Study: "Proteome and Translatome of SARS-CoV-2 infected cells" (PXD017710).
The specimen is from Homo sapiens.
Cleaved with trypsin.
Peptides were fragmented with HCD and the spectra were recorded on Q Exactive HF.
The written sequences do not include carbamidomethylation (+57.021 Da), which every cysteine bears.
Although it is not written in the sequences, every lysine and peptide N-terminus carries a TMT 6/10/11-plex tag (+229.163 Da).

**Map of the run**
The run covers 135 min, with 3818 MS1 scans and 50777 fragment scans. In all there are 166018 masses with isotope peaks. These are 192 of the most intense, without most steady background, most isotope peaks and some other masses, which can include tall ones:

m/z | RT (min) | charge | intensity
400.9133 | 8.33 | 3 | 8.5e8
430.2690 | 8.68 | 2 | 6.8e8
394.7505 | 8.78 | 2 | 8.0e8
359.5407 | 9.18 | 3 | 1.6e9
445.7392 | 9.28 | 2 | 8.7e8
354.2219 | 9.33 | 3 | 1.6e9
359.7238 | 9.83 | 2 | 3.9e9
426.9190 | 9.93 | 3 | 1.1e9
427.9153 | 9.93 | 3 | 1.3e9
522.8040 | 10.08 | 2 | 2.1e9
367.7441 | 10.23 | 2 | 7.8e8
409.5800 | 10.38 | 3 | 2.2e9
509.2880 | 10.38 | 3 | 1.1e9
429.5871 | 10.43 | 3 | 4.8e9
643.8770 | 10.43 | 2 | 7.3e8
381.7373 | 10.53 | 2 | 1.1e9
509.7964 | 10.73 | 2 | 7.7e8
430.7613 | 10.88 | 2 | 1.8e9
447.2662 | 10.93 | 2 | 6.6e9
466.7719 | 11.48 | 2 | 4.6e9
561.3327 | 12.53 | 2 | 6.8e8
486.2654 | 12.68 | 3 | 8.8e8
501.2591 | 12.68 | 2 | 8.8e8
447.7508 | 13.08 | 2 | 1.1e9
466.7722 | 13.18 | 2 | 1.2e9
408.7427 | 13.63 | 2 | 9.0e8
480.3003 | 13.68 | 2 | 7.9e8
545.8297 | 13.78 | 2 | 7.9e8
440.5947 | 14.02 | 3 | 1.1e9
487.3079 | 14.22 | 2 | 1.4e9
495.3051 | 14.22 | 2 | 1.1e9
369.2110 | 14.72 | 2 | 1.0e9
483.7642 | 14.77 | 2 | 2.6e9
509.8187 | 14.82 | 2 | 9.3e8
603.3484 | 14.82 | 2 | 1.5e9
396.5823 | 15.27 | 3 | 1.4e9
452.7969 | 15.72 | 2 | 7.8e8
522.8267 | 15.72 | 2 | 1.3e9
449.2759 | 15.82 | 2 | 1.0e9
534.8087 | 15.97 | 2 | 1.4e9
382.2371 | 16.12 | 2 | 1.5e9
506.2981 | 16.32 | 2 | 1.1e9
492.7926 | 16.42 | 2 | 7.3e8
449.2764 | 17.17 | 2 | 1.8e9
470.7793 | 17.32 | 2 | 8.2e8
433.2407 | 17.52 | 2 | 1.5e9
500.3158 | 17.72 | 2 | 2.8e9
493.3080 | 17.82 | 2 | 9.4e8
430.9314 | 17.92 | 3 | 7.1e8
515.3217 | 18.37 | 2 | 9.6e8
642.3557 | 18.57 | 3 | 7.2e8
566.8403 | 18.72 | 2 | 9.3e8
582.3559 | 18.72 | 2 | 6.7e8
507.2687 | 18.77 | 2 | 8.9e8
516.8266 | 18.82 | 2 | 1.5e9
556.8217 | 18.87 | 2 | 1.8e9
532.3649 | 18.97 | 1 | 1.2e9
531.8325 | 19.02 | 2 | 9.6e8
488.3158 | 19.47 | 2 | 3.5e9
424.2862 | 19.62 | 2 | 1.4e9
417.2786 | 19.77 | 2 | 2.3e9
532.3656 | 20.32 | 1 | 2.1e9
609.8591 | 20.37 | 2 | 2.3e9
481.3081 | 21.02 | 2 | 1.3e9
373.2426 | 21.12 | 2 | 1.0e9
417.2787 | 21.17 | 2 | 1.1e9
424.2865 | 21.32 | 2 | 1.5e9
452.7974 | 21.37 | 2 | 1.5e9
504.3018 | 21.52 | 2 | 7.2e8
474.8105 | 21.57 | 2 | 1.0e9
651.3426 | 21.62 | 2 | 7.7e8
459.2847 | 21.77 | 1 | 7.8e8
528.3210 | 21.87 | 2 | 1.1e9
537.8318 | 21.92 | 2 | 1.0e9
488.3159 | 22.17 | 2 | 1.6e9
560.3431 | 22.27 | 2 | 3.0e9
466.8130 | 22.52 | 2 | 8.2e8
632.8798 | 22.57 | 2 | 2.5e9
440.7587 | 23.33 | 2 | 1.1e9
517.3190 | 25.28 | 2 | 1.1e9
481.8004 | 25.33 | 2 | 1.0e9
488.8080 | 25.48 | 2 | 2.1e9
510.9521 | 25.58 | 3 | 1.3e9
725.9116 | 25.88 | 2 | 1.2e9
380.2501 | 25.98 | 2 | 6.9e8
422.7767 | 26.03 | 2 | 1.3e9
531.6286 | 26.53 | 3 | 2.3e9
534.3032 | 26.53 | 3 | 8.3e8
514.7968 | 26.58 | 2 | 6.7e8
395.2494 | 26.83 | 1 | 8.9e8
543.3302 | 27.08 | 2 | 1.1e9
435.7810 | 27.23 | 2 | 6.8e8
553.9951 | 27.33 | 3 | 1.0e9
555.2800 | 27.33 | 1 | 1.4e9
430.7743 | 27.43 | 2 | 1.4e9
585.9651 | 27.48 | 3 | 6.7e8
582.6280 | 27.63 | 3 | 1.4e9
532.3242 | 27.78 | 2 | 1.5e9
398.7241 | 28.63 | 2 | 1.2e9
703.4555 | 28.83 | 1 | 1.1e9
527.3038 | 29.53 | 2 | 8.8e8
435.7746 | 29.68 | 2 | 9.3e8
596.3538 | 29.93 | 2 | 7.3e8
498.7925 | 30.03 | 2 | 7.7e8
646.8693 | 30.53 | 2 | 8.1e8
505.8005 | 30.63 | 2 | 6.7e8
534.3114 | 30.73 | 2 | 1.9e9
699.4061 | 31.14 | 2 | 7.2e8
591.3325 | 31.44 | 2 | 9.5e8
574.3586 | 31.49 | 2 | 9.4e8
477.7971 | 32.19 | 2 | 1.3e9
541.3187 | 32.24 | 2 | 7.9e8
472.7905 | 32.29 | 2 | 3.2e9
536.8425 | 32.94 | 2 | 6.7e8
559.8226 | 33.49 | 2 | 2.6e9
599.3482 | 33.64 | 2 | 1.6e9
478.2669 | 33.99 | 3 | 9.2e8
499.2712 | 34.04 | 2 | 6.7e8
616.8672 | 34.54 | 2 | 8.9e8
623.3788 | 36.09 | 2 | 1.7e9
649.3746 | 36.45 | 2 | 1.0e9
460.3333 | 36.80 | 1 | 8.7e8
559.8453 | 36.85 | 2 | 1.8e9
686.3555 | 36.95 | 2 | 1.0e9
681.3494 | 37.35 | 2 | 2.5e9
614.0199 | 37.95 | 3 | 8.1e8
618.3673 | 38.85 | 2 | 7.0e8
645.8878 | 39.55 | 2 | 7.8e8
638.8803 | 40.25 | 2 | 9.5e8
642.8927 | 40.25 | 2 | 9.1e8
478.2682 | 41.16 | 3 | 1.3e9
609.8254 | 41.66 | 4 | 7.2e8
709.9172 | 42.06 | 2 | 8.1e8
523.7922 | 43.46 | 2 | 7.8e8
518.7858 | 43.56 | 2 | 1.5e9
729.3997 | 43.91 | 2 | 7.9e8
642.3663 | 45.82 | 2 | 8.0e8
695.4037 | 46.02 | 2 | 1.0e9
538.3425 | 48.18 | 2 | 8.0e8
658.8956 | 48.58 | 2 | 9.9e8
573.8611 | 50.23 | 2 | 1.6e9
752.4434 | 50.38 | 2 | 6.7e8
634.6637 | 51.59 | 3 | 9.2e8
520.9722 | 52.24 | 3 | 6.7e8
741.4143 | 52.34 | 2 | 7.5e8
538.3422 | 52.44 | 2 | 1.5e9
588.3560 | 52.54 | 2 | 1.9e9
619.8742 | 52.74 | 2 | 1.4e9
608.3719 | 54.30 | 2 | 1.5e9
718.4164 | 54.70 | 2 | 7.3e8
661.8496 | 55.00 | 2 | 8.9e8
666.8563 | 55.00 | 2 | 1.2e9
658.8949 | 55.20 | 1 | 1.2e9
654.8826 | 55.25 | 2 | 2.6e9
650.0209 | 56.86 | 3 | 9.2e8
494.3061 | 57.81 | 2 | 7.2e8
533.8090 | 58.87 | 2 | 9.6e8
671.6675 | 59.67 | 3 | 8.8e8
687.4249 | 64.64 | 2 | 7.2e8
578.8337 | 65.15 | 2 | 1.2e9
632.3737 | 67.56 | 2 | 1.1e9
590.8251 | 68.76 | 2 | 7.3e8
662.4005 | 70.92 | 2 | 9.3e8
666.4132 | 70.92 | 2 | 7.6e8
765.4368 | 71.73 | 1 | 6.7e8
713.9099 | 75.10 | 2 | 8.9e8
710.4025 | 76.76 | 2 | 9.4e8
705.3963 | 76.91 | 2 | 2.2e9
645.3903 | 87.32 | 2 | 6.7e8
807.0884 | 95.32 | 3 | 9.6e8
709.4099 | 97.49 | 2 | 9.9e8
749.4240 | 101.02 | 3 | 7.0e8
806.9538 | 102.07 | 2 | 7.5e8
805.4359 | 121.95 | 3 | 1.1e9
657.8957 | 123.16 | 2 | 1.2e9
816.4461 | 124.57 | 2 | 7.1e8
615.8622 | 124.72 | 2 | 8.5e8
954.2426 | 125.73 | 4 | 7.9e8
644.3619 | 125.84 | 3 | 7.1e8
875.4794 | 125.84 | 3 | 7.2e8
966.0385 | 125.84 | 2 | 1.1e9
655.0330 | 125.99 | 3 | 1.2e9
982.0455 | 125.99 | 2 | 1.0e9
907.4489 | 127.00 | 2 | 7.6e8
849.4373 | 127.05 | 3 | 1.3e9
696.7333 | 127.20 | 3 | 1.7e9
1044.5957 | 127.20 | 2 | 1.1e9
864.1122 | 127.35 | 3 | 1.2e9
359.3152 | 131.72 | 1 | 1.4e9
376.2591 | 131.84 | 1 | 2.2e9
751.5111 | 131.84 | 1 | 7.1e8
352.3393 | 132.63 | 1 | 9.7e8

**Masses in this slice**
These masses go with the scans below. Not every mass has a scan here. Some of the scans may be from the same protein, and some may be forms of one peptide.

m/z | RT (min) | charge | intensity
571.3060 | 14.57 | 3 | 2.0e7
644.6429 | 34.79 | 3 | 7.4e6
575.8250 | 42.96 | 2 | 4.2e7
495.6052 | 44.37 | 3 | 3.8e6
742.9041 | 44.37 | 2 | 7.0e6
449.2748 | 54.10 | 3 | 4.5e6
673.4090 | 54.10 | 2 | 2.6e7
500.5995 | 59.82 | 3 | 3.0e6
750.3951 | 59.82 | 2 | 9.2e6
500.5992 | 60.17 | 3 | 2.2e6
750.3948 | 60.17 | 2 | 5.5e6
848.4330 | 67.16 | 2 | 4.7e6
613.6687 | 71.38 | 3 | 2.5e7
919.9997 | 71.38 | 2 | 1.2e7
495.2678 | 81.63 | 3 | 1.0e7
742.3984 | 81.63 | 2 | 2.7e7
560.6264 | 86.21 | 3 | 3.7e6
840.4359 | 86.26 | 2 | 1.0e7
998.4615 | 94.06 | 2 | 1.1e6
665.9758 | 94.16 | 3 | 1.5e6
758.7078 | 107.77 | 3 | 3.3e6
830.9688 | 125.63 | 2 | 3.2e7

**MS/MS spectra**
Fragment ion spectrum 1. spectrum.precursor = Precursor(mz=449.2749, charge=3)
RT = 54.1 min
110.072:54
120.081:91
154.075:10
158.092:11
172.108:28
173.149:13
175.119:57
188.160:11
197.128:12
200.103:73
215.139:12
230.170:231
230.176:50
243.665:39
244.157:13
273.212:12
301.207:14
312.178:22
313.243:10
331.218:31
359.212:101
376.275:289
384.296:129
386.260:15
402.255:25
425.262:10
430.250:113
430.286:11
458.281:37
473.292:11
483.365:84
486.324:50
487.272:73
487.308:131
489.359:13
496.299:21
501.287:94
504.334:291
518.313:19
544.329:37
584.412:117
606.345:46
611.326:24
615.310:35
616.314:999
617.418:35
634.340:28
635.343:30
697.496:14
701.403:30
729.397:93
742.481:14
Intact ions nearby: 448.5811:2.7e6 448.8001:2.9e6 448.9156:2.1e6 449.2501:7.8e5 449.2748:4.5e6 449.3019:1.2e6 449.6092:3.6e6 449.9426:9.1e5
Putative peptide: EAADIIQK
Match confidence: 99%
Next best: none
From: Exocyst complex component 5 (EXOC5, O00471)
Marked peaks: 376.275 is y1 | 504.334 is y2 | 617.418 is y3 | 359.212 is b1 | 430.250 is b2 | 501.287 is b3 | 616.314 is b4 | 729.397 is b5 | 486.324 is y2-H2O | 487.308 is y2-NH3 | 244.157 is y2-NH3++ | 331.218 is a1 | 402.255 is a2 | 473.292 is a3 | 701.403 is a5 | 230.170 is intact tag

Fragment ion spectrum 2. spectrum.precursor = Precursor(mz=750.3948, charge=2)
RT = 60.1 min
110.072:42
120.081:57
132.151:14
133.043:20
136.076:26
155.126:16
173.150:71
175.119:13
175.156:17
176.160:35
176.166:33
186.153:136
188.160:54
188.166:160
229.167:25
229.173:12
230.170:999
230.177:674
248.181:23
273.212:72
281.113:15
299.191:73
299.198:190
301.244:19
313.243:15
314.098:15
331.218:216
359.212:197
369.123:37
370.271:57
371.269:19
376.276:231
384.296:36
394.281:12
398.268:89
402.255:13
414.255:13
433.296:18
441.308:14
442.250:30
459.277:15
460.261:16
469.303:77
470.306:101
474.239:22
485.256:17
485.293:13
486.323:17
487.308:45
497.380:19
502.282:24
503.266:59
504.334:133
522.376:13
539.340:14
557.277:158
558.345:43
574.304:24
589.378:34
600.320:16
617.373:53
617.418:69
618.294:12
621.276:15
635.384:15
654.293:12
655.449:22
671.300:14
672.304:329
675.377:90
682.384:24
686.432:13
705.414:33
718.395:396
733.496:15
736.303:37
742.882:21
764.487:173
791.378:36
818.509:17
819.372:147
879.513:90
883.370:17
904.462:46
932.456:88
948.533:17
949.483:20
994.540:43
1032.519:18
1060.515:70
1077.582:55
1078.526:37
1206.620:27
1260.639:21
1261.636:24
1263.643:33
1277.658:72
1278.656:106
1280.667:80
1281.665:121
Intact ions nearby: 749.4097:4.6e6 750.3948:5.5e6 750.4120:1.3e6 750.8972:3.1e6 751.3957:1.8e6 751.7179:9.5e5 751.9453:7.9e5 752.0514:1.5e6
Putative peptide: EM[+15.9949]DDFLQK
Match confidence: 99%
Next best: none
From: Phosphomannomutase 2 (PMM2, O15305)
Marked peaks: 376.276 is y1 | 504.334 is y2 | 617.418 is y3 | 764.487 is y4 | 879.513 is y5 | 994.540 is y6 | 359.212 is b1 | 621.276 is b3 | 736.303 is b4 | 883.370 is b5 | 486.323 is y2-H2O | 487.308 is y2-NH3 | 1077.582 is y7-CH4SO | 442.250 is b2-CH4SO | 557.277 is b3-CH4SO | 672.304 is b4-CH4SO | 819.372 is b5-CH4SO | 932.456 is b6-CH4SO | 1060.515 is b7-CH4SO | 331.218 is a1 | 718.395 is parent-CH4SO++ | 120.081 is immonium F | 230.170 is intact tag

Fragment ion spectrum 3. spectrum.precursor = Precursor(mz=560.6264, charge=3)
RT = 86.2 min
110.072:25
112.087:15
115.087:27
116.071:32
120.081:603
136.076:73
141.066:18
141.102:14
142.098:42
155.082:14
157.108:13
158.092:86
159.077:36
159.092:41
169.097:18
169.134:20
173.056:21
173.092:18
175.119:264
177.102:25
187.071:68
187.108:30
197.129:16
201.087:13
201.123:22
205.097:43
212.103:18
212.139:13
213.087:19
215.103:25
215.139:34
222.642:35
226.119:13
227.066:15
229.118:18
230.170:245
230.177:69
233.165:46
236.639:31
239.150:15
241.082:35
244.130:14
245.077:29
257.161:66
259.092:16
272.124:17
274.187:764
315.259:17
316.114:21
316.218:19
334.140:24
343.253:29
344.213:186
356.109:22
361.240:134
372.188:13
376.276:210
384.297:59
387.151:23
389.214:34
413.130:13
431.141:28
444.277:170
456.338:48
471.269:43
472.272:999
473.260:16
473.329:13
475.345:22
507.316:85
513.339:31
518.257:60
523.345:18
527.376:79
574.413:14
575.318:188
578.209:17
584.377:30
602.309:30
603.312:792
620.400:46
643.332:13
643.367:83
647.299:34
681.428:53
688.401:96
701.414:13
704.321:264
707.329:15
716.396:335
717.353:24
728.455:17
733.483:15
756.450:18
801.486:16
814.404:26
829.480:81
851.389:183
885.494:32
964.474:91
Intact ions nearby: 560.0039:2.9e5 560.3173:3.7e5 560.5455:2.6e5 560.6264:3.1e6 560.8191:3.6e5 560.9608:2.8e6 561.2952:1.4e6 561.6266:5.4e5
Putative peptide: NQMILFGEEDVR
Match confidence: 99%
Next best: none
From: Angiotensin-converting enzyme 2 (ACE2, Q9BYF1)
Marked peaks: 175.119 is y1 | 274.187 is y2 | 389.214 is y3 | 518.257 is y4 | 647.299 is y5 | 704.321 is y6 | 851.389 is y7 | 964.474 is y8 | 344.213 is b1 | 472.272 is b2 | 603.312 is b3 | 716.396 is b4 | 829.480 is b5 | 157.108 is y1-H2O | 158.092 is y1-NH3 | 257.161 is y2-NH3 | 372.188 is y3-NH3 | 316.218 is a1 | 444.277 is a2 | 575.318 is a3 | 688.401 is a4 | 801.486 is a5 | 159.077 is int. GE-CO | 177.102 is int. FG-CO | 187.071 is int. GE | 187.108 is int. DV-CO | 205.097 is int. FG | 215.103 is int. DV | 227.066 is int. ED-H2O | 241.082 is int. EE-H2O | 245.077 is int. ED | 259.092 is int. EE | 316.114 is int. GEE | 334.140 is int. FGE | 431.141 is int. GEED | 112.087 is immonium R-NH3 | 120.081 is immonium F | 230.170 is intact tag

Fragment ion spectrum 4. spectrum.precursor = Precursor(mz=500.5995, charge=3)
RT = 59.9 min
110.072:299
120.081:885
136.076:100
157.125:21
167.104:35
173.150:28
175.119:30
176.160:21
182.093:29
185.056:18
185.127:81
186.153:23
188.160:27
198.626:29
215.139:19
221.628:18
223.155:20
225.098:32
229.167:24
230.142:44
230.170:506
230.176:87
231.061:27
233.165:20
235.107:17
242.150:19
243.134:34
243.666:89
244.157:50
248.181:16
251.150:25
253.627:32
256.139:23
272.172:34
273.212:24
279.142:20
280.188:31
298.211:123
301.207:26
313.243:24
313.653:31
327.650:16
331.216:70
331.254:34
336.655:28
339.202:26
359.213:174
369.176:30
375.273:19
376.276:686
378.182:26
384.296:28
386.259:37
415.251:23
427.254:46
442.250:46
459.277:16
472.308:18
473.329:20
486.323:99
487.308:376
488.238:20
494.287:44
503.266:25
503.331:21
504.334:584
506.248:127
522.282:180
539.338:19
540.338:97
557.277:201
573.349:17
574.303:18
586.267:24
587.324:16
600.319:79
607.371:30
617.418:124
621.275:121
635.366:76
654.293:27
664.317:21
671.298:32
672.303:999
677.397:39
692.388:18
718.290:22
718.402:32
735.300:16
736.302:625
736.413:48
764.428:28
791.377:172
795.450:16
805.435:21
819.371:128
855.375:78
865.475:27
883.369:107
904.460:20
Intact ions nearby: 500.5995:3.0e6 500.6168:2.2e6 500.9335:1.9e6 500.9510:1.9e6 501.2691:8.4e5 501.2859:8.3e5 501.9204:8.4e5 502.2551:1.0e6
The same neutral mass as scan 2, in a different charge state and at about the same time. Recurring here: that scan's b1, b3, b4, b5, y1, y2 and y3.
Putative peptide: EM[+15.9949]DDFLQK
Match confidence: 99%
Next best: none
From: Phosphomannomutase 2 (PMM2, O15305)
Marked peaks: 376.276 is y1 | 504.334 is y2 | 617.418 is y3 | 359.213 is b1 | 506.248 is b2 | 621.275 is b3 | 736.302 is b4 | 883.369 is b5 | 486.323 is y2-H2O | 487.308 is y2-NH3 | 244.157 is y2-NH3++ | 442.250 is b2-CH4SO | 488.238 is b2-H2O | 557.277 is b3-CH4SO | 672.303 is b4-CH4SO | 718.290 is b4-H2O | 819.371 is b5-CH4SO | 331.216 is a1 | 855.375 is a5 | 231.061 is int. DD | 242.150 is int. LQ | 120.081 is immonium F | 230.170 is intact tag

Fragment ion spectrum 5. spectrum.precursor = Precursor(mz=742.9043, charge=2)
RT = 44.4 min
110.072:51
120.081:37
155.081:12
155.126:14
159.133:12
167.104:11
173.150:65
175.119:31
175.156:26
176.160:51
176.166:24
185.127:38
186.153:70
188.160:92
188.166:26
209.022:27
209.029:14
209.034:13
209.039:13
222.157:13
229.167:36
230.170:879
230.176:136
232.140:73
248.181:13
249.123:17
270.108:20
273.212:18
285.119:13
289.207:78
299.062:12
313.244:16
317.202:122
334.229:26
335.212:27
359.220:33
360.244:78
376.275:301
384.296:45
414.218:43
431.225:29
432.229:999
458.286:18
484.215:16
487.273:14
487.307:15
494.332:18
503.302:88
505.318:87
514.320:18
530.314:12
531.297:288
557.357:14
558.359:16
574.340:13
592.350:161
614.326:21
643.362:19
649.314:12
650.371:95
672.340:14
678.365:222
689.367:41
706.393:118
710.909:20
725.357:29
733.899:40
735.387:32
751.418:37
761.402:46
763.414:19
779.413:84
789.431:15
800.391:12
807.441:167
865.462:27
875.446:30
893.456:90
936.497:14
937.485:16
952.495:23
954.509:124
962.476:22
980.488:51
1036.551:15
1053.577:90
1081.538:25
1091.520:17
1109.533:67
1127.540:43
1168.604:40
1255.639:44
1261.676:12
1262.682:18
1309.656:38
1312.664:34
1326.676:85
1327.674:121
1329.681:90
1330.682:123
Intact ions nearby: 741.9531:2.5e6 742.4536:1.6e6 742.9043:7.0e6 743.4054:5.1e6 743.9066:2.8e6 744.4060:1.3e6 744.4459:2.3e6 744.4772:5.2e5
Putative peptide: SDVFTNSEK
Match confidence: 99%
Next best: none
From: Exocyst complex component 5 (EXOC5, O00471)
Marked peaks: 376.275 is y1 | 505.318 is y2 | 592.350 is y3 | 706.393 is y4 | 807.441 is y5 | 954.509 is y6 | 1053.577 is y7 | 1168.604 is y8 | 317.202 is b1 | 432.229 is b2 | 531.297 is b3 | 678.365 is b4 | 779.413 is b5 | 893.456 is b6 | 980.488 is b7 | 1109.533 is b8 | 487.307 is y2-H2O | 574.340 is y3-H2O | 689.367 is y4-NH3 | 789.431 is y5-H2O | 936.497 is y6-H2O | 937.485 is y6-NH3 | 1036.551 is y7-NH3 | 414.218 is b2-H2O | 761.402 is b5-H2O | 875.446 is b6-H2O | 962.476 is b7-H2O | 1091.520 is b8-H2O | 289.207 is a1 | 503.302 is a3 | 650.371 is a4 | 751.418 is a5 | 865.462 is a6 | 952.495 is a7 | 1081.538 is a8 | 733.899 is parent-H2O++ | 249.123 is int. FT | 120.081 is immonium F | 230.170 is intact tag

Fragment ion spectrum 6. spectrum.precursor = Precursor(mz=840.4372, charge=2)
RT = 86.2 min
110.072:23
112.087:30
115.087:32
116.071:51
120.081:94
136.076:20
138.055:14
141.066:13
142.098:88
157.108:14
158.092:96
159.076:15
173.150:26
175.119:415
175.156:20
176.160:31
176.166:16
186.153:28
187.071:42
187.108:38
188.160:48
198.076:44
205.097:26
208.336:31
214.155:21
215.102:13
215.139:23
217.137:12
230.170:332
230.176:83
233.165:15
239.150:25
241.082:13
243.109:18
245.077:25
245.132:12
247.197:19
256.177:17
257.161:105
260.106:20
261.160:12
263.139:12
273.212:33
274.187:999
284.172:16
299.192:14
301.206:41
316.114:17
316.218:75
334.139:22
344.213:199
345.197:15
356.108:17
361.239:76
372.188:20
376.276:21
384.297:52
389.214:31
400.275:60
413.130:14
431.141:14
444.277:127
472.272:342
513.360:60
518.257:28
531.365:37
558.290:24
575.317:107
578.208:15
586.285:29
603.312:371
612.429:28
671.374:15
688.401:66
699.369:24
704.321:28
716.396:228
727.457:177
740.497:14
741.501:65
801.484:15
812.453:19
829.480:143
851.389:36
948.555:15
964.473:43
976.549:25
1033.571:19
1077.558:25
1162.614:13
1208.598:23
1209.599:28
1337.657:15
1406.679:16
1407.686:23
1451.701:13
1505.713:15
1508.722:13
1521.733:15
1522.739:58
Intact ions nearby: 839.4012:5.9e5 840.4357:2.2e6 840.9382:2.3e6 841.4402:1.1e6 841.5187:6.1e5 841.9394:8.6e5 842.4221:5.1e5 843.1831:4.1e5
The same neutral mass as scan 3, in a different charge state and at about the same time. Shared peaks include that scan's b5, y1, y2, y3, y4, y6, y7 and y8.
Putative peptide: NQMILFGEEDVR
Match confidence: 99%
Next best: none
From: Angiotensin-converting enzyme 2 (ACE2, Q9BYF1)
Marked peaks: 175.119 is y1 | 274.187 is y2 | 389.214 is y3 | 518.257 is y4 | 704.321 is y6 | 851.389 is y7 | 964.473 is y8 | 1077.558 is y9 | 1208.598 is y10 | 344.213 is b1 | 472.272 is b2 | 603.312 is b3 | 716.396 is b4 | 829.480 is b5 | 976.549 is b6 | 1033.571 is b7 | 1162.614 is b8 | 1406.679 is b10 | 157.108 is y1-H2O | 158.092 is y1-NH3 | 256.177 is y2-H2O | 257.161 is y2-NH3 | 372.188 is y3-NH3 | 586.285 is b3-NH3 | 699.369 is b4-NH3 | 812.453 is b5-NH3 | 316.218 is a1 | 444.277 is a2 | 575.317 is a3 | 688.401 is a4 | 801.484 is a5 | 948.555 is a6 | 159.076 is int. GE-CO | 187.071 is int. GE | 187.108 is int. DV-CO | 205.097 is int. FG | 215.102 is int. DV | 217.137 is int. MI-CO | 233.165 is int. LF-CO | 245.077 is int. ED | 245.132 is int. MI | 260.106 is int. QM | 261.160 is int. LF | 316.114 is int. GEE | 334.139 is int. FGE | 431.141 is int. GEED | 112.087 is immonium R-NH3 | 120.081 is immonium F | 230.170 is intact tag | 1209.599 is y10 M+1 | 1407.686 is b10 M+1

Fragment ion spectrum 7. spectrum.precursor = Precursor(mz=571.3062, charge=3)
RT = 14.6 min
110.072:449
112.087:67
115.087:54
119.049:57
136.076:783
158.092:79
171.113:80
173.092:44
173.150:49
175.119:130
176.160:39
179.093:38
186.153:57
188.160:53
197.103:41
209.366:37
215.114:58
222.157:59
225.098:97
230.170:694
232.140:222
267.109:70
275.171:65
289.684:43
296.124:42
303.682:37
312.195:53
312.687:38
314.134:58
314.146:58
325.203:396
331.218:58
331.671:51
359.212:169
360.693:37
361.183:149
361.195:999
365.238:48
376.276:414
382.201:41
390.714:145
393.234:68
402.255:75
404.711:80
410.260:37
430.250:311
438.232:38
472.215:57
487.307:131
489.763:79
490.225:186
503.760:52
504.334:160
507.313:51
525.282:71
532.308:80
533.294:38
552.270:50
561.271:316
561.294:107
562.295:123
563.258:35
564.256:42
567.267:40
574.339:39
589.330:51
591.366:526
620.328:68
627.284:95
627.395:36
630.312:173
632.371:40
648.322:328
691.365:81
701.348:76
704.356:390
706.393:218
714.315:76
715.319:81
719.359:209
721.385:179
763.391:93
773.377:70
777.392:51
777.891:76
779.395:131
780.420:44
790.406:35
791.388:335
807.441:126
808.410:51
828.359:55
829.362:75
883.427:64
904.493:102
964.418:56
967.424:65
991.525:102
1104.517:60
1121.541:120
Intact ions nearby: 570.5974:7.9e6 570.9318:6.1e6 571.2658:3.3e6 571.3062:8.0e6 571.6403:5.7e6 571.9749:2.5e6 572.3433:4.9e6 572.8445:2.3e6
Putative peptide: YRGDSPTDSQK
Match confidence: 99%
Next best: none
From: Succinate dehydrogenase assembly factor 2, mitochondrial (SDHAF2, Q9NX18)
Marked peaks: 376.276 is y1 | 504.334 is y2 | 591.366 is y3 | 706.393 is y4 | 807.441 is y5 | 904.493 is y6 | 991.525 is y7 | 393.234 is b1 | 275.171 is b2++ | 303.682 is b3++ | 721.385 is b4 | 361.195 is b4++ | 808.410 is b5 | 404.711 is b5++ | 503.760 is b7++ | 1121.541 is b8 | 561.271 is b8++ | 487.307 is y2-NH3 | 574.339 is y3-NH3 | 532.308 is b2-NH3 | 589.330 is b3-NH3 | 704.356 is b4-NH3 | 790.406 is b5-H2O | 791.388 is b5-NH3 | 1104.517 is b8-NH3 | 552.270 is b8-H2O++ | 365.238 is a1 | 780.420 is a5 | 296.124 is int. PTD-H2O | 314.134 is int. PTD | 112.087 is immonium R-NH3 | 136.076 is immonium Y | 230.170 is intact tag

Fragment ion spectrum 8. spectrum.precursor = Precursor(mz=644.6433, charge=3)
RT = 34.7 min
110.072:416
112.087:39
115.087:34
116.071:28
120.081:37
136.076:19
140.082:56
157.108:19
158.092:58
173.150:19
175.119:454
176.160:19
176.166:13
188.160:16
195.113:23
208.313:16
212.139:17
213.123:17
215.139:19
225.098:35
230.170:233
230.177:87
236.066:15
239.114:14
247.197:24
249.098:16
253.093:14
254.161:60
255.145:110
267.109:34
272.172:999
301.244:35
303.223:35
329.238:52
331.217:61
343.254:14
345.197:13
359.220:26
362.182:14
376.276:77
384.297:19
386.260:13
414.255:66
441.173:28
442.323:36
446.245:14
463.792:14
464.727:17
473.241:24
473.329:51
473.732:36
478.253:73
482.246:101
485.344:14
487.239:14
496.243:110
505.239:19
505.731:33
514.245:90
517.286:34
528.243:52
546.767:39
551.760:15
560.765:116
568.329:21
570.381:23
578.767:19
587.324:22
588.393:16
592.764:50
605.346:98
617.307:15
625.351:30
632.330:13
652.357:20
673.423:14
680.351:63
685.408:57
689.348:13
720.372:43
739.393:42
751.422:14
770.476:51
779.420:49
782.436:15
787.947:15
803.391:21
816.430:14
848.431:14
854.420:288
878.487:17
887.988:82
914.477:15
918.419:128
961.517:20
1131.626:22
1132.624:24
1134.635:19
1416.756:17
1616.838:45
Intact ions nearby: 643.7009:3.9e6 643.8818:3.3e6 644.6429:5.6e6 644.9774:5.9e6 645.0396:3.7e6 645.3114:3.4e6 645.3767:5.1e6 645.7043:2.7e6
Putative peptide: TM[+15.9949]PGGNDHEIFTDPR
Match confidence: 99%
Next best: none
From: Phosphomannomutase 2 (PMM2, O15305)
Marked peaks: 175.119 is y1 | 272.172 is y2 | 331.217 is b1 | 478.253 is b2 | 632.330 is b4 | 689.348 is b5 | 803.391 is b6 | 918.419 is b7 | 528.243 is b8++ | 592.764 is b9++ | 157.108 is y1-H2O | 158.092 is y1-NH3 | 254.161 is y2-H2O | 255.145 is y2-NH3 | 617.307 is y5-H2O | 414.255 is b2-CH4SO | 568.329 is b4-CH4SO | 625.351 is b5-CH4SO | 739.393 is b6-CH4SO | 854.420 is b7-CH4SO | 303.223 is a1 | 225.098 is int. DH-CO | 239.114 is int. HE-CO | 249.098 is int. HE-H2O | 253.093 is int. DH | 267.109 is int. HE | 441.173 is int. PGGND | 110.072 is immonium H | 112.087 is immonium R-NH3 | 120.081 is immonium F | 230.170 is intact tag

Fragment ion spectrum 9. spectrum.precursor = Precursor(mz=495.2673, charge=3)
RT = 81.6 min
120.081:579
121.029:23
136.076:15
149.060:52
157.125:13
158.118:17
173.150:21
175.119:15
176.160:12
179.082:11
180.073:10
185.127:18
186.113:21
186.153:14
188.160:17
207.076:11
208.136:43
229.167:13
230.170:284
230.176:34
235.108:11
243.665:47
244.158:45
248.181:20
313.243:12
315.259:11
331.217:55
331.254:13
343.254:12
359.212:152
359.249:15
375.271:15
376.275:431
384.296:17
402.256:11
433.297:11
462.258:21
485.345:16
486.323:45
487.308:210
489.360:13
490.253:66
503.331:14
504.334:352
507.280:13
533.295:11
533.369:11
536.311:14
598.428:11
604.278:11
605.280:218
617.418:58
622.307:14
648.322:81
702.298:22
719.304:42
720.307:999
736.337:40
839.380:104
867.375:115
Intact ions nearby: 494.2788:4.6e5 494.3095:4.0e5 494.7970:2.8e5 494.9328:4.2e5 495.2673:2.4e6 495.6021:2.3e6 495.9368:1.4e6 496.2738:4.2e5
Compared with scan 2, this peptide measures about 15.99 Da lighter. Recurring here: scan 2's b1, y1, y2 and y3. Shifted by that mass: scan 2's b3 to 605.280, b4 to 720.307, b5 to 867.375.
Putative peptide: EMDDFLQK
Match confidence: 99%
Next best: none
From: Phosphomannomutase 2 (PMM2, O15305)
Marked peaks: 376.275 is y1 | 504.334 is y2 | 617.418 is y3 | 359.212 is b1 | 490.253 is b2 | 605.280 is b3 | 720.307 is b4 | 867.375 is b5 | 359.249 is y1-NH3 | 486.323 is y2-H2O | 487.308 is y2-NH3 | 244.158 is y2-NH3++ | 702.298 is b4-H2O | 331.217 is a1 | 462.258 is a2 | 839.380 is a5 | 120.081 is immonium F | 230.170 is intact tag

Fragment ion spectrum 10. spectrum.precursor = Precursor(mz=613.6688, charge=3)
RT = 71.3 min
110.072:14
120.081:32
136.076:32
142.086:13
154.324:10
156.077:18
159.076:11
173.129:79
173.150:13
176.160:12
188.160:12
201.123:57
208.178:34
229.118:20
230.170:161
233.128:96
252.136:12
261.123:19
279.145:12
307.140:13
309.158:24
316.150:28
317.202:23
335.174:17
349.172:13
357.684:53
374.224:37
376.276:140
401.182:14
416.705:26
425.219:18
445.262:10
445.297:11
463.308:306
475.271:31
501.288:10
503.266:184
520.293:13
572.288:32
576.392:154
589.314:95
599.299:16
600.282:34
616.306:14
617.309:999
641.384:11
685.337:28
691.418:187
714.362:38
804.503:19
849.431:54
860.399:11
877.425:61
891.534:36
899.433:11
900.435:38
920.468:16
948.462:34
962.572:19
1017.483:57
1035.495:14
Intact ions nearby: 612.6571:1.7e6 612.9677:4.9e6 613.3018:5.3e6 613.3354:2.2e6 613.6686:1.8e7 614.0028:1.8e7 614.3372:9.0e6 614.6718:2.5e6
Putative peptide: SGENPYASIDISK
Match confidence: 99%
Next best: none
From: Angiotensin-converting enzyme 2 (ACE2, Q9BYF1)
Marked peaks: 376.276 is y1 | 463.308 is y2 | 576.392 is y3 | 691.418 is y4 | 804.503 is y5 | 891.534 is y6 | 962.572 is y7 | 317.202 is b1 | 374.224 is b2 | 503.266 is b3 | 617.309 is b4 | 714.362 is b5 | 877.425 is b6 | 948.462 is b7 | 1035.495 is b8 | 445.297 is y2-H2O | 599.299 is b4-H2O | 600.282 is b4-NH3 | 860.399 is b6-NH3 | 1017.483 is b8-H2O | 475.271 is a3 | 589.314 is a4 | 849.431 is a6 | 920.468 is a7 | 159.076 is int. AS | 173.129 is int. SI-CO | 201.123 is int. SI | 229.118 is int. ID | 233.128 is int. PY-CO | 261.123 is int. PY | 316.150 is int. SID | 136.076 is immonium Y | 230.170 is intact tag

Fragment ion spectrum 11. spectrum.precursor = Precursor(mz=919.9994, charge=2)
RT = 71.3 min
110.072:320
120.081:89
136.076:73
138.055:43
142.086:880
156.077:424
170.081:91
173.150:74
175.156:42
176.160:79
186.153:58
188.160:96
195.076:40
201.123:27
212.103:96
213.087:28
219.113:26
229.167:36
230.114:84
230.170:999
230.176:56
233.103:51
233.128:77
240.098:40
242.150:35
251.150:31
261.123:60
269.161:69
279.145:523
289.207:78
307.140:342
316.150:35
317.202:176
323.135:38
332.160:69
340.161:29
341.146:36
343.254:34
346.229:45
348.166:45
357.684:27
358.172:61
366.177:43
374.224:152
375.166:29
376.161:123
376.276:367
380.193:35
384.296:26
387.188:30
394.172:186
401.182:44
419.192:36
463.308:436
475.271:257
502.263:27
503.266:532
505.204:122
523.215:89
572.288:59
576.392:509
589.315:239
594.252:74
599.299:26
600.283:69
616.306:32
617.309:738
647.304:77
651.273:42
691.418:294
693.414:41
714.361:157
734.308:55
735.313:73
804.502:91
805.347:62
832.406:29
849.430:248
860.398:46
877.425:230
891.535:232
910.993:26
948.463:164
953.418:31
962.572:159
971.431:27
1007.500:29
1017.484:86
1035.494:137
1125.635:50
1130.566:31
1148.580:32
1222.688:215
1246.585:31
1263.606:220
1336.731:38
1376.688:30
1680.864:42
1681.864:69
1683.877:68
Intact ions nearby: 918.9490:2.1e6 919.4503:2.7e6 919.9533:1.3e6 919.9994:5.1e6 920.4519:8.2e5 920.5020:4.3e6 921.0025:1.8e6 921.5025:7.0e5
Same neutral mass as scan 10, in a different charge state and at about the same time. Recurring here: that scan's b8, y1, y2, y3, y4, y5, y6 and y7.
Putative peptide: SGENPYASIDISK
Match confidence: 99%
Next best: none
From: Angiotensin-converting enzyme 2 (ACE2, Q9BYF1)
Marked peaks: 376.276 is y1 | 463.308 is y2 | 576.392 is y3 | 691.418 is y4 | 804.502 is y5 | 891.535 is y6 | 962.572 is y7 | 1125.635 is y8 | 1222.688 is y9 | 1336.731 is y10 | 317.202 is b1 | 374.224 is b2 | 503.266 is b3 | 617.309 is b4 | 714.361 is b5 | 877.425 is b6 | 948.463 is b7 | 1035.494 is b8 | 1148.580 is b9 | 1263.606 is b10 | 1376.688 is b11 | 599.299 is b4-H2O | 600.283 is b4-NH3 | 860.398 is b6-NH3 | 1017.484 is b8-H2O | 1130.566 is b9-H2O | 1246.585 is b10-NH3 | 289.207 is a1 | 346.229 is a2 | 475.271 is a3 | 589.315 is a4 | 849.430 is a6 | 1007.500 is a8 | 910.993 is parent-H2O++ | 201.123 is int. SI | 212.103 is int. NP | 233.128 is int. PY-CO | 261.123 is int. PY | 316.150 is int. SID | 323.135 is int. ENP-H2O | 332.160 is int. PYA | 341.146 is int. ENP | 375.166 is int. NPY | 387.188 is int. ASID | 419.192 is int. PYAS | 647.304 is int. PYASID | 136.076 is immonium Y | 230.170 is intact tag

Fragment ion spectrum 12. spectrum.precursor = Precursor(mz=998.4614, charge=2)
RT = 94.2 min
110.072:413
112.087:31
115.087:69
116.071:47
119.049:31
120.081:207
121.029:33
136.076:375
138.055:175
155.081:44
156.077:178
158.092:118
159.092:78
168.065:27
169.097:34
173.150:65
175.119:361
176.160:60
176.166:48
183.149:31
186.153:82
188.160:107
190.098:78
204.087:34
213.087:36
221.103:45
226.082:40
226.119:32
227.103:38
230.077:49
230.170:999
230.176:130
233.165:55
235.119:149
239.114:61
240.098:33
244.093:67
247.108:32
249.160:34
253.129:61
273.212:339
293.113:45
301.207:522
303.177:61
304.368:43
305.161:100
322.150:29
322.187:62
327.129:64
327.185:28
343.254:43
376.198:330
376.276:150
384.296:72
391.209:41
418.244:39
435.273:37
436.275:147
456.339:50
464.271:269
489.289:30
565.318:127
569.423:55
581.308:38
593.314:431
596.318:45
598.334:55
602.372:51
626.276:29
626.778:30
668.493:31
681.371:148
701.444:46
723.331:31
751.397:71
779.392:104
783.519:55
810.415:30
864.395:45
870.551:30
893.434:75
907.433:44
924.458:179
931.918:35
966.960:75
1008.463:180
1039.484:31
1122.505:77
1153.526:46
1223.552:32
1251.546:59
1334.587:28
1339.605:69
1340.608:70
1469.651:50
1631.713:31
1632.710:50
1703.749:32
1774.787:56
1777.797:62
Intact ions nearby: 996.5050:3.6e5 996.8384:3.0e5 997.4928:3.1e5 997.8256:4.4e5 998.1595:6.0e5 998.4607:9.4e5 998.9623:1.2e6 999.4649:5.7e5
Putative peptide: AYEWNDNEM[+15.9949]YLFR
Match confidence: 99%
Next best: none
From: Angiotensin-converting enzyme 2 (ACE2, Q9BYF1)
Marked peaks: 175.119 is y1 | 322.187 is y2 | 435.273 is y3 | 598.334 is y4 | 301.207 is b1 | 464.271 is b2 | 593.314 is b3 | 779.392 is b4 | 893.434 is b5 | 1008.463 is b6 | 1122.505 is b7 | 1251.546 is b8 | 158.092 is y1-NH3 | 305.161 is y2-NH3 | 418.244 is y3-NH3 | 581.308 is y4-NH3 | 681.371 is y5-CH4SO | 810.415 is y6-CH4SO | 924.458 is y7-CH4SO | 1039.484 is y8-CH4SO | 1153.526 is y9-CH4SO | 1339.605 is y10-CH4SO | 1631.713 is y12-CH4SO | 1334.587 is b9-CH4SO | 273.212 is a1 | 436.275 is a2 | 565.318 is a3 | 751.397 is a4 | 1223.552 is a8 | 112.087 is immonium R-NH3 | 120.081 is immonium F | 136.076 is immonium Y | 159.092 is immonium W | 230.170 is intact tag | 1340.608 is y10-CH4SO M+1 | 1632.710 is y12-CH4SO M+1

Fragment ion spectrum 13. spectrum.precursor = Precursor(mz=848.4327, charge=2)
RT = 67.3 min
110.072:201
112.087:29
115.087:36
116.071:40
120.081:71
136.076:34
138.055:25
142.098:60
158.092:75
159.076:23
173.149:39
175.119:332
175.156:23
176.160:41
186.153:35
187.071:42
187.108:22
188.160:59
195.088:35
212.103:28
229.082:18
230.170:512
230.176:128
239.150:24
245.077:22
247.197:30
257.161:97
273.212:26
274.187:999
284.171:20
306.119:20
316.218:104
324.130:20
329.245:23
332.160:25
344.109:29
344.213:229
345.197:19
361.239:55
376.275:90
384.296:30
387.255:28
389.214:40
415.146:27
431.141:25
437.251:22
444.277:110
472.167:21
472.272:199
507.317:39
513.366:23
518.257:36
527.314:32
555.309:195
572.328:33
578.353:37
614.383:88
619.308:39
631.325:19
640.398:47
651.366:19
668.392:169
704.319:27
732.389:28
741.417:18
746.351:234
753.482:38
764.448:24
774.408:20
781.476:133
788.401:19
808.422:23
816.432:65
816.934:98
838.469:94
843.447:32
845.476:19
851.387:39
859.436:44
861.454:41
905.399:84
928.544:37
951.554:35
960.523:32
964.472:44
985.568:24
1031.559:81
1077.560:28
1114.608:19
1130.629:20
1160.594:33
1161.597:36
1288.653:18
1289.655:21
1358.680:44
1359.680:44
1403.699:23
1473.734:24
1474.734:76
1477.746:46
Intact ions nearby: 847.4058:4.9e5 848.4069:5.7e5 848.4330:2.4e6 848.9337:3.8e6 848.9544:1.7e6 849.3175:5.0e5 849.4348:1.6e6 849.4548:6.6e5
Relative to scan 6, this peptide measures about 15.99 Da heavier. The peaks in common include scan 6's y1, y2, y3, y4, y6, y7, y8 and y9. Moved by the same mass: that scan's b3 to 619.308, b4 to 732.389, b5 to 845.476.
Putative peptide: NQM[+15.9949]ILFGEEDVR
Match confidence: 99%
Next best: none
From: Angiotensin-converting enzyme 2 (ACE2, Q9BYF1)
Marked peaks: 175.119 is y1 | 274.187 is y2 | 389.214 is y3 | 518.257 is y4 | 704.319 is y6 | 851.387 is y7 | 964.472 is y8 | 1077.560 is y9 | 344.213 is b1 | 472.272 is b2 | 619.308 is b3 | 732.389 is b4 | 845.476 is b5 | 158.092 is y1-NH3 | 257.161 is y2-NH3 | 1288.653 is y11-CH4SO | 555.309 is b3-CH4SO | 668.392 is b4-CH4SO | 781.476 is b5-CH4SO | 928.544 is b6-CH4SO | 985.568 is b7-CH4SO | 1031.559 is b7-H2O | 1114.608 is b8-CH4SO | 1160.594 is b8-H2O | 1358.680 is b10-CH4SO | 316.218 is a1 | 444.277 is a2 | 816.432 is parent-CH4SO++ | 431.141 is int. GEED | 112.087 is immonium R-NH3 | 120.081 is immonium F | 230.170 is intact tag | 816.934 is parent-CH4SO++ M+1 | 1161.597 is b8-H2O M+1 | 1289.655 is y11-CH4SO M+1 | 1359.680 is b10-CH4SO M+1

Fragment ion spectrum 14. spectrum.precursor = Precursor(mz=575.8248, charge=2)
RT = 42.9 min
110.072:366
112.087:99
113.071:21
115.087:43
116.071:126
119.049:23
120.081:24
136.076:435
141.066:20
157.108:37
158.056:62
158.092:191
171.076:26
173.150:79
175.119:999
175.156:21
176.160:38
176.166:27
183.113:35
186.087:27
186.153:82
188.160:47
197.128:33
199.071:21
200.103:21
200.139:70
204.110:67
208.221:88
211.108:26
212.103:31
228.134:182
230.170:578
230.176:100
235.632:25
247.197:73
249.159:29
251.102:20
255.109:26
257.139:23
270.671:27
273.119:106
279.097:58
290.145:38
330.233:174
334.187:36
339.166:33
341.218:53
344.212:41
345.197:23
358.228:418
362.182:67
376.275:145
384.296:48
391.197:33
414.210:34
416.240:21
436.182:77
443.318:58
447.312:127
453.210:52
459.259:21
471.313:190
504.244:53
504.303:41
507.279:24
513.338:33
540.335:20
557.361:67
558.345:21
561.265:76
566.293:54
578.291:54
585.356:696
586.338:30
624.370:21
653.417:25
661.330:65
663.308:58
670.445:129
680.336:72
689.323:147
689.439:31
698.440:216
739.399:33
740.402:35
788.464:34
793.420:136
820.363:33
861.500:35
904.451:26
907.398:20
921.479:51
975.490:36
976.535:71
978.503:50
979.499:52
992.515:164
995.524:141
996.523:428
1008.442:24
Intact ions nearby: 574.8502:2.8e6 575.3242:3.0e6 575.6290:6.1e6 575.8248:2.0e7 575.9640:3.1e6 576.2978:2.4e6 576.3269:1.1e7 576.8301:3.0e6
Putative peptide: QLNLYDR
Match confidence: 50%
Next best: QINIYDR - 50%
From: Succinate dehydrogenase assembly factor 2, mitochondrial (SDHAF2, Q9NX18) (or a close relative)
Marked peaks for the leading candidate: 175.119 is y1 | 290.145 is y2 | 453.210 is y3 | 566.293 is y4 | 680.336 is y5 | 793.420 is y6 | 358.228 is b1 | 471.313 is b2 | 585.356 is b3 | 698.440 is b4 | 861.500 is b5 | 976.535 is b6 | 157.108 is y1-H2O | 158.092 is y1-NH3 | 273.119 is y2-NH3 | 436.182 is y3-NH3 | 663.308 is y5-NH3 | 330.233 is a1 | 443.318 is a2 | 557.361 is a3 | 670.445 is a4 | 200.139 is int. LN-CO | 228.134 is int. LN | 251.102 is int. YD-CO | 279.097 is int. YD | 341.218 is int. LNL | 391.197 is int. NLY | 112.087 is immonium R-NH3 | 136.076 is immonium Y | 230.170 is intact tag

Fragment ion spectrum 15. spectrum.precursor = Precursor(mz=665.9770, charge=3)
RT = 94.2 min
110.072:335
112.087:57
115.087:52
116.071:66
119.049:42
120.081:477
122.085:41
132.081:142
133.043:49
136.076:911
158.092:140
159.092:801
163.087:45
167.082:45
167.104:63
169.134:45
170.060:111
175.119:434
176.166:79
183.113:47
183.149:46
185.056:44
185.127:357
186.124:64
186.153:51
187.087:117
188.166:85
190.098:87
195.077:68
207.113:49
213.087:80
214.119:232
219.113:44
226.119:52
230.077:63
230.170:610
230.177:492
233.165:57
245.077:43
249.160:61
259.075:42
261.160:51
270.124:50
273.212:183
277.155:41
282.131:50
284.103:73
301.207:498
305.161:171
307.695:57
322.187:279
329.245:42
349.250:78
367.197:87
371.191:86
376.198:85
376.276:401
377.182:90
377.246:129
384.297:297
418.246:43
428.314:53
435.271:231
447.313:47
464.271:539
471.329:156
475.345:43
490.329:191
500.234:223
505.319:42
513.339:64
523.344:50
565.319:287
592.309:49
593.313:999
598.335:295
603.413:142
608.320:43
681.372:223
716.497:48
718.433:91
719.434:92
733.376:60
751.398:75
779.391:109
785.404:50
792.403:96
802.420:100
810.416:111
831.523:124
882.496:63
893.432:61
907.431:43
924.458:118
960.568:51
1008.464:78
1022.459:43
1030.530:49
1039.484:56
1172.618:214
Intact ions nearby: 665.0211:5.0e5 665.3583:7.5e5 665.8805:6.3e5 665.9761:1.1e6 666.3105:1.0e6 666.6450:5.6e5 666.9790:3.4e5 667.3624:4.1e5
The same neutral mass as scan 12, at another charge and at about the same time. Recurring here: scan 12's b3, b4, b5, b6, y1, y2, y3 and y4.
Putative peptide: AYEWNDNEM[+15.9949]YLFR
Match confidence: 99%
Next best: none
From: Angiotensin-converting enzyme 2 (ACE2, Q9BYF1)
Marked peaks: 175.119 is y1 | 322.187 is y2 | 435.271 is y3 | 598.335 is y4 | 301.207 is b1 | 464.271 is b2 | 593.313 is b3 | 779.391 is b4 | 893.432 is b5 | 1008.464 is b6 | 158.092 is y1-NH3 | 305.161 is y2-NH3 | 418.246 is y3-NH3 | 681.372 is y5-CH4SO | 810.416 is y6-CH4SO | 924.458 is y7-CH4SO | 1039.484 is y8-CH4SO | 273.212 is a1 | 565.319 is a3 | 751.398 is a4 | 230.077 is int. ND | 233.165 is int. LF-CO | 249.160 is int. YL-CO | 261.160 is int. LF | 277.155 is int. YL | 112.087 is immonium R-NH3 | 120.081 is immonium F | 136.076 is immonium Y | 159.092 is immonium W | 230.170 is intact tag

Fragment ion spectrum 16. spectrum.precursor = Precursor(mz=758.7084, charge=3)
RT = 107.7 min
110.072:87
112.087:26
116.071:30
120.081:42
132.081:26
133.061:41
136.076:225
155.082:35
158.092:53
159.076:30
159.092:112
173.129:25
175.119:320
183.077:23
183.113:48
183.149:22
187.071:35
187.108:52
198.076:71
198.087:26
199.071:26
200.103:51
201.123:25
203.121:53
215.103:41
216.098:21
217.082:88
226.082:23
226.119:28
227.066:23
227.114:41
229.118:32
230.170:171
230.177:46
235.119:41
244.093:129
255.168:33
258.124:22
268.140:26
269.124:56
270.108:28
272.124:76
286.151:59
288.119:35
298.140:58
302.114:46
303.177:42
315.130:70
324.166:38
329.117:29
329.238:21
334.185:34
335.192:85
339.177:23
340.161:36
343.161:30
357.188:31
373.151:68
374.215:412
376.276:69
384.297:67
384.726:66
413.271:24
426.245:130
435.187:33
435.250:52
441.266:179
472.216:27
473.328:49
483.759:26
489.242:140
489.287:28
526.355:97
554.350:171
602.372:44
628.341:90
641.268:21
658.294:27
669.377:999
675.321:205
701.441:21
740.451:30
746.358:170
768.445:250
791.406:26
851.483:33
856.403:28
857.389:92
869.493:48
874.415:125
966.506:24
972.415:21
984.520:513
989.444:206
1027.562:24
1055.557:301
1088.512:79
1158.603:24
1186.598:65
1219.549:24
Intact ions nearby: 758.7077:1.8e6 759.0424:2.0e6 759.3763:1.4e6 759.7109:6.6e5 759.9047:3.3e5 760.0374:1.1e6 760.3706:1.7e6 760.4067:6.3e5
Putative peptide: PNIDVTDAMVDQAWDAQR
Match confidence: 99%
Next best: none
From: Angiotensin-converting enzyme 2 (ACE2, Q9BYF1)
Marked peaks: 175.119 is y1 | 303.177 is y2 | 374.215 is y3 | 489.242 is y4 | 675.321 is y5 | 746.358 is y6 | 874.415 is y7 | 989.444 is y8 | 1088.512 is y9 | 1219.549 is y10 | 441.266 is b2 | 554.350 is b3 | 669.377 is b4 | 768.445 is b5 | 869.493 is b6 | 984.520 is b7 | 1055.557 is b8 | 1186.598 is b9 | 158.092 is y1-NH3 | 286.151 is y2-NH3 | 357.188 is y3-NH3 | 472.216 is y4-NH3 | 658.294 is y5-NH3 | 856.403 is y7-H2O | 857.389 is y7-NH3 | 972.415 is y8-NH3 | 851.483 is b6-H2O | 966.506 is b7-H2O | 413.271 is a2 | 526.355 is a3 | 740.451 is a5 | 1027.562 is a8 | 1158.603 is a9 | 159.076 is int. DA-CO | 173.129 is int. VT-CO | 183.113 is int. VT-H2O | 187.071 is int. DA | 187.108 is int. DV-CO | 199.071 is int. TD-H2O | 200.103 is int. QA | 201.123 is int. VT | 215.103 is int. DV | 216.098 is int. DQ-CO | 217.082 is int. TD | 229.118 is int. ID | 244.093 is int. DQ | 258.124 is int. AW | 270.108 is int. TDA-H2O | 288.119 is int. TDA | 302.114 is int. WD | 315.130 is int. DQA | 343.161 is int. NID | 373.151 is int. AWD | 112.087 is immonium R-NH3 | 159.092 is immonium W | 230.170 is intact tag

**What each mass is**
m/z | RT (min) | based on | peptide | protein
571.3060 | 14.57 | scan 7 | YRGDSPTDSQK | SDHAF2
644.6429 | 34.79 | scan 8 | TM[+15.9949]PGGNDHEIFTDPR | PMM2
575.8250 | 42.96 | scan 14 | QLNLYDR (I or L uncertain) | SDHAF2 (or a close relative)
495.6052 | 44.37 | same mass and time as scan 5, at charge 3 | SDVFTNSEK | EXOC5
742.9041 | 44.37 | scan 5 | SDVFTNSEK | EXOC5
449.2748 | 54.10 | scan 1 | EAADIIQK | EXOC5
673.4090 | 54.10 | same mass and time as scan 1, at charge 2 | EAADIIQK | EXOC5
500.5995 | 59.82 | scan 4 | EM[+15.9949]DDFLQK | PMM2
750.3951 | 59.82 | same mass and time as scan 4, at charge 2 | EM[+15.9949]DDFLQK | PMM2
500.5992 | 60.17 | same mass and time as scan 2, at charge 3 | EM[+15.9949]DDFLQK | PMM2
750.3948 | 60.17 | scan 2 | EM[+15.9949]DDFLQK | PMM2
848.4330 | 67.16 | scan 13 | NQM[+15.9949]ILFGEEDVR | ACE2
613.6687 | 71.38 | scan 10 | SGENPYASIDISK | ACE2
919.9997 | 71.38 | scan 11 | SGENPYASIDISK | ACE2
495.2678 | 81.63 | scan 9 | EMDDFLQK | PMM2
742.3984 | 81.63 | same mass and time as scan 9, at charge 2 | EMDDFLQK | PMM2
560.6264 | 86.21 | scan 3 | NQMILFGEEDVR | ACE2
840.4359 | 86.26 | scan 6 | NQMILFGEEDVR | ACE2
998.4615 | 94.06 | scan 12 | AYEWNDNEM[+15.9949]YLFR | ACE2
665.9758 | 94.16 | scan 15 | AYEWNDNEM[+15.9949]YLFR | ACE2
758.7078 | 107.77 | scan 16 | PNIDVTDAMVDQAWDAQR | ACE2
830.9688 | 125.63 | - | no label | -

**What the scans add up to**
- Scans 1 and 5: 2 peptides of Exocyst complex component 5 (EXOC5, O00471). These scans cover residues 147-155 and 158-165 of its 708 residues.
- Scans 2, 4, 8 and 9: 2 peptides of Phosphomannomutase 2 (PMM2, O15305). These scans cover residues 27-34 and 211-225 of its 246 residues.
- Scans 3, 6, 10, 11, 12, 13, 15 and 16: 4 peptides of Angiotensin-converting enzyme 2 (ACE2, Q9BYF1). These scans cover residues 289-306, 632-644, 660-671 and 776-788 of its 805 residues.
- Scans 7 and 14: 2 peptides of Succinate dehydrogenase assembly factor 2, mitochondrial (SDHAF2, Q9NX18). These scans cover residues 35-45 and 101-107 of its 166 residues. 1 of the peptides could also come from a close relative.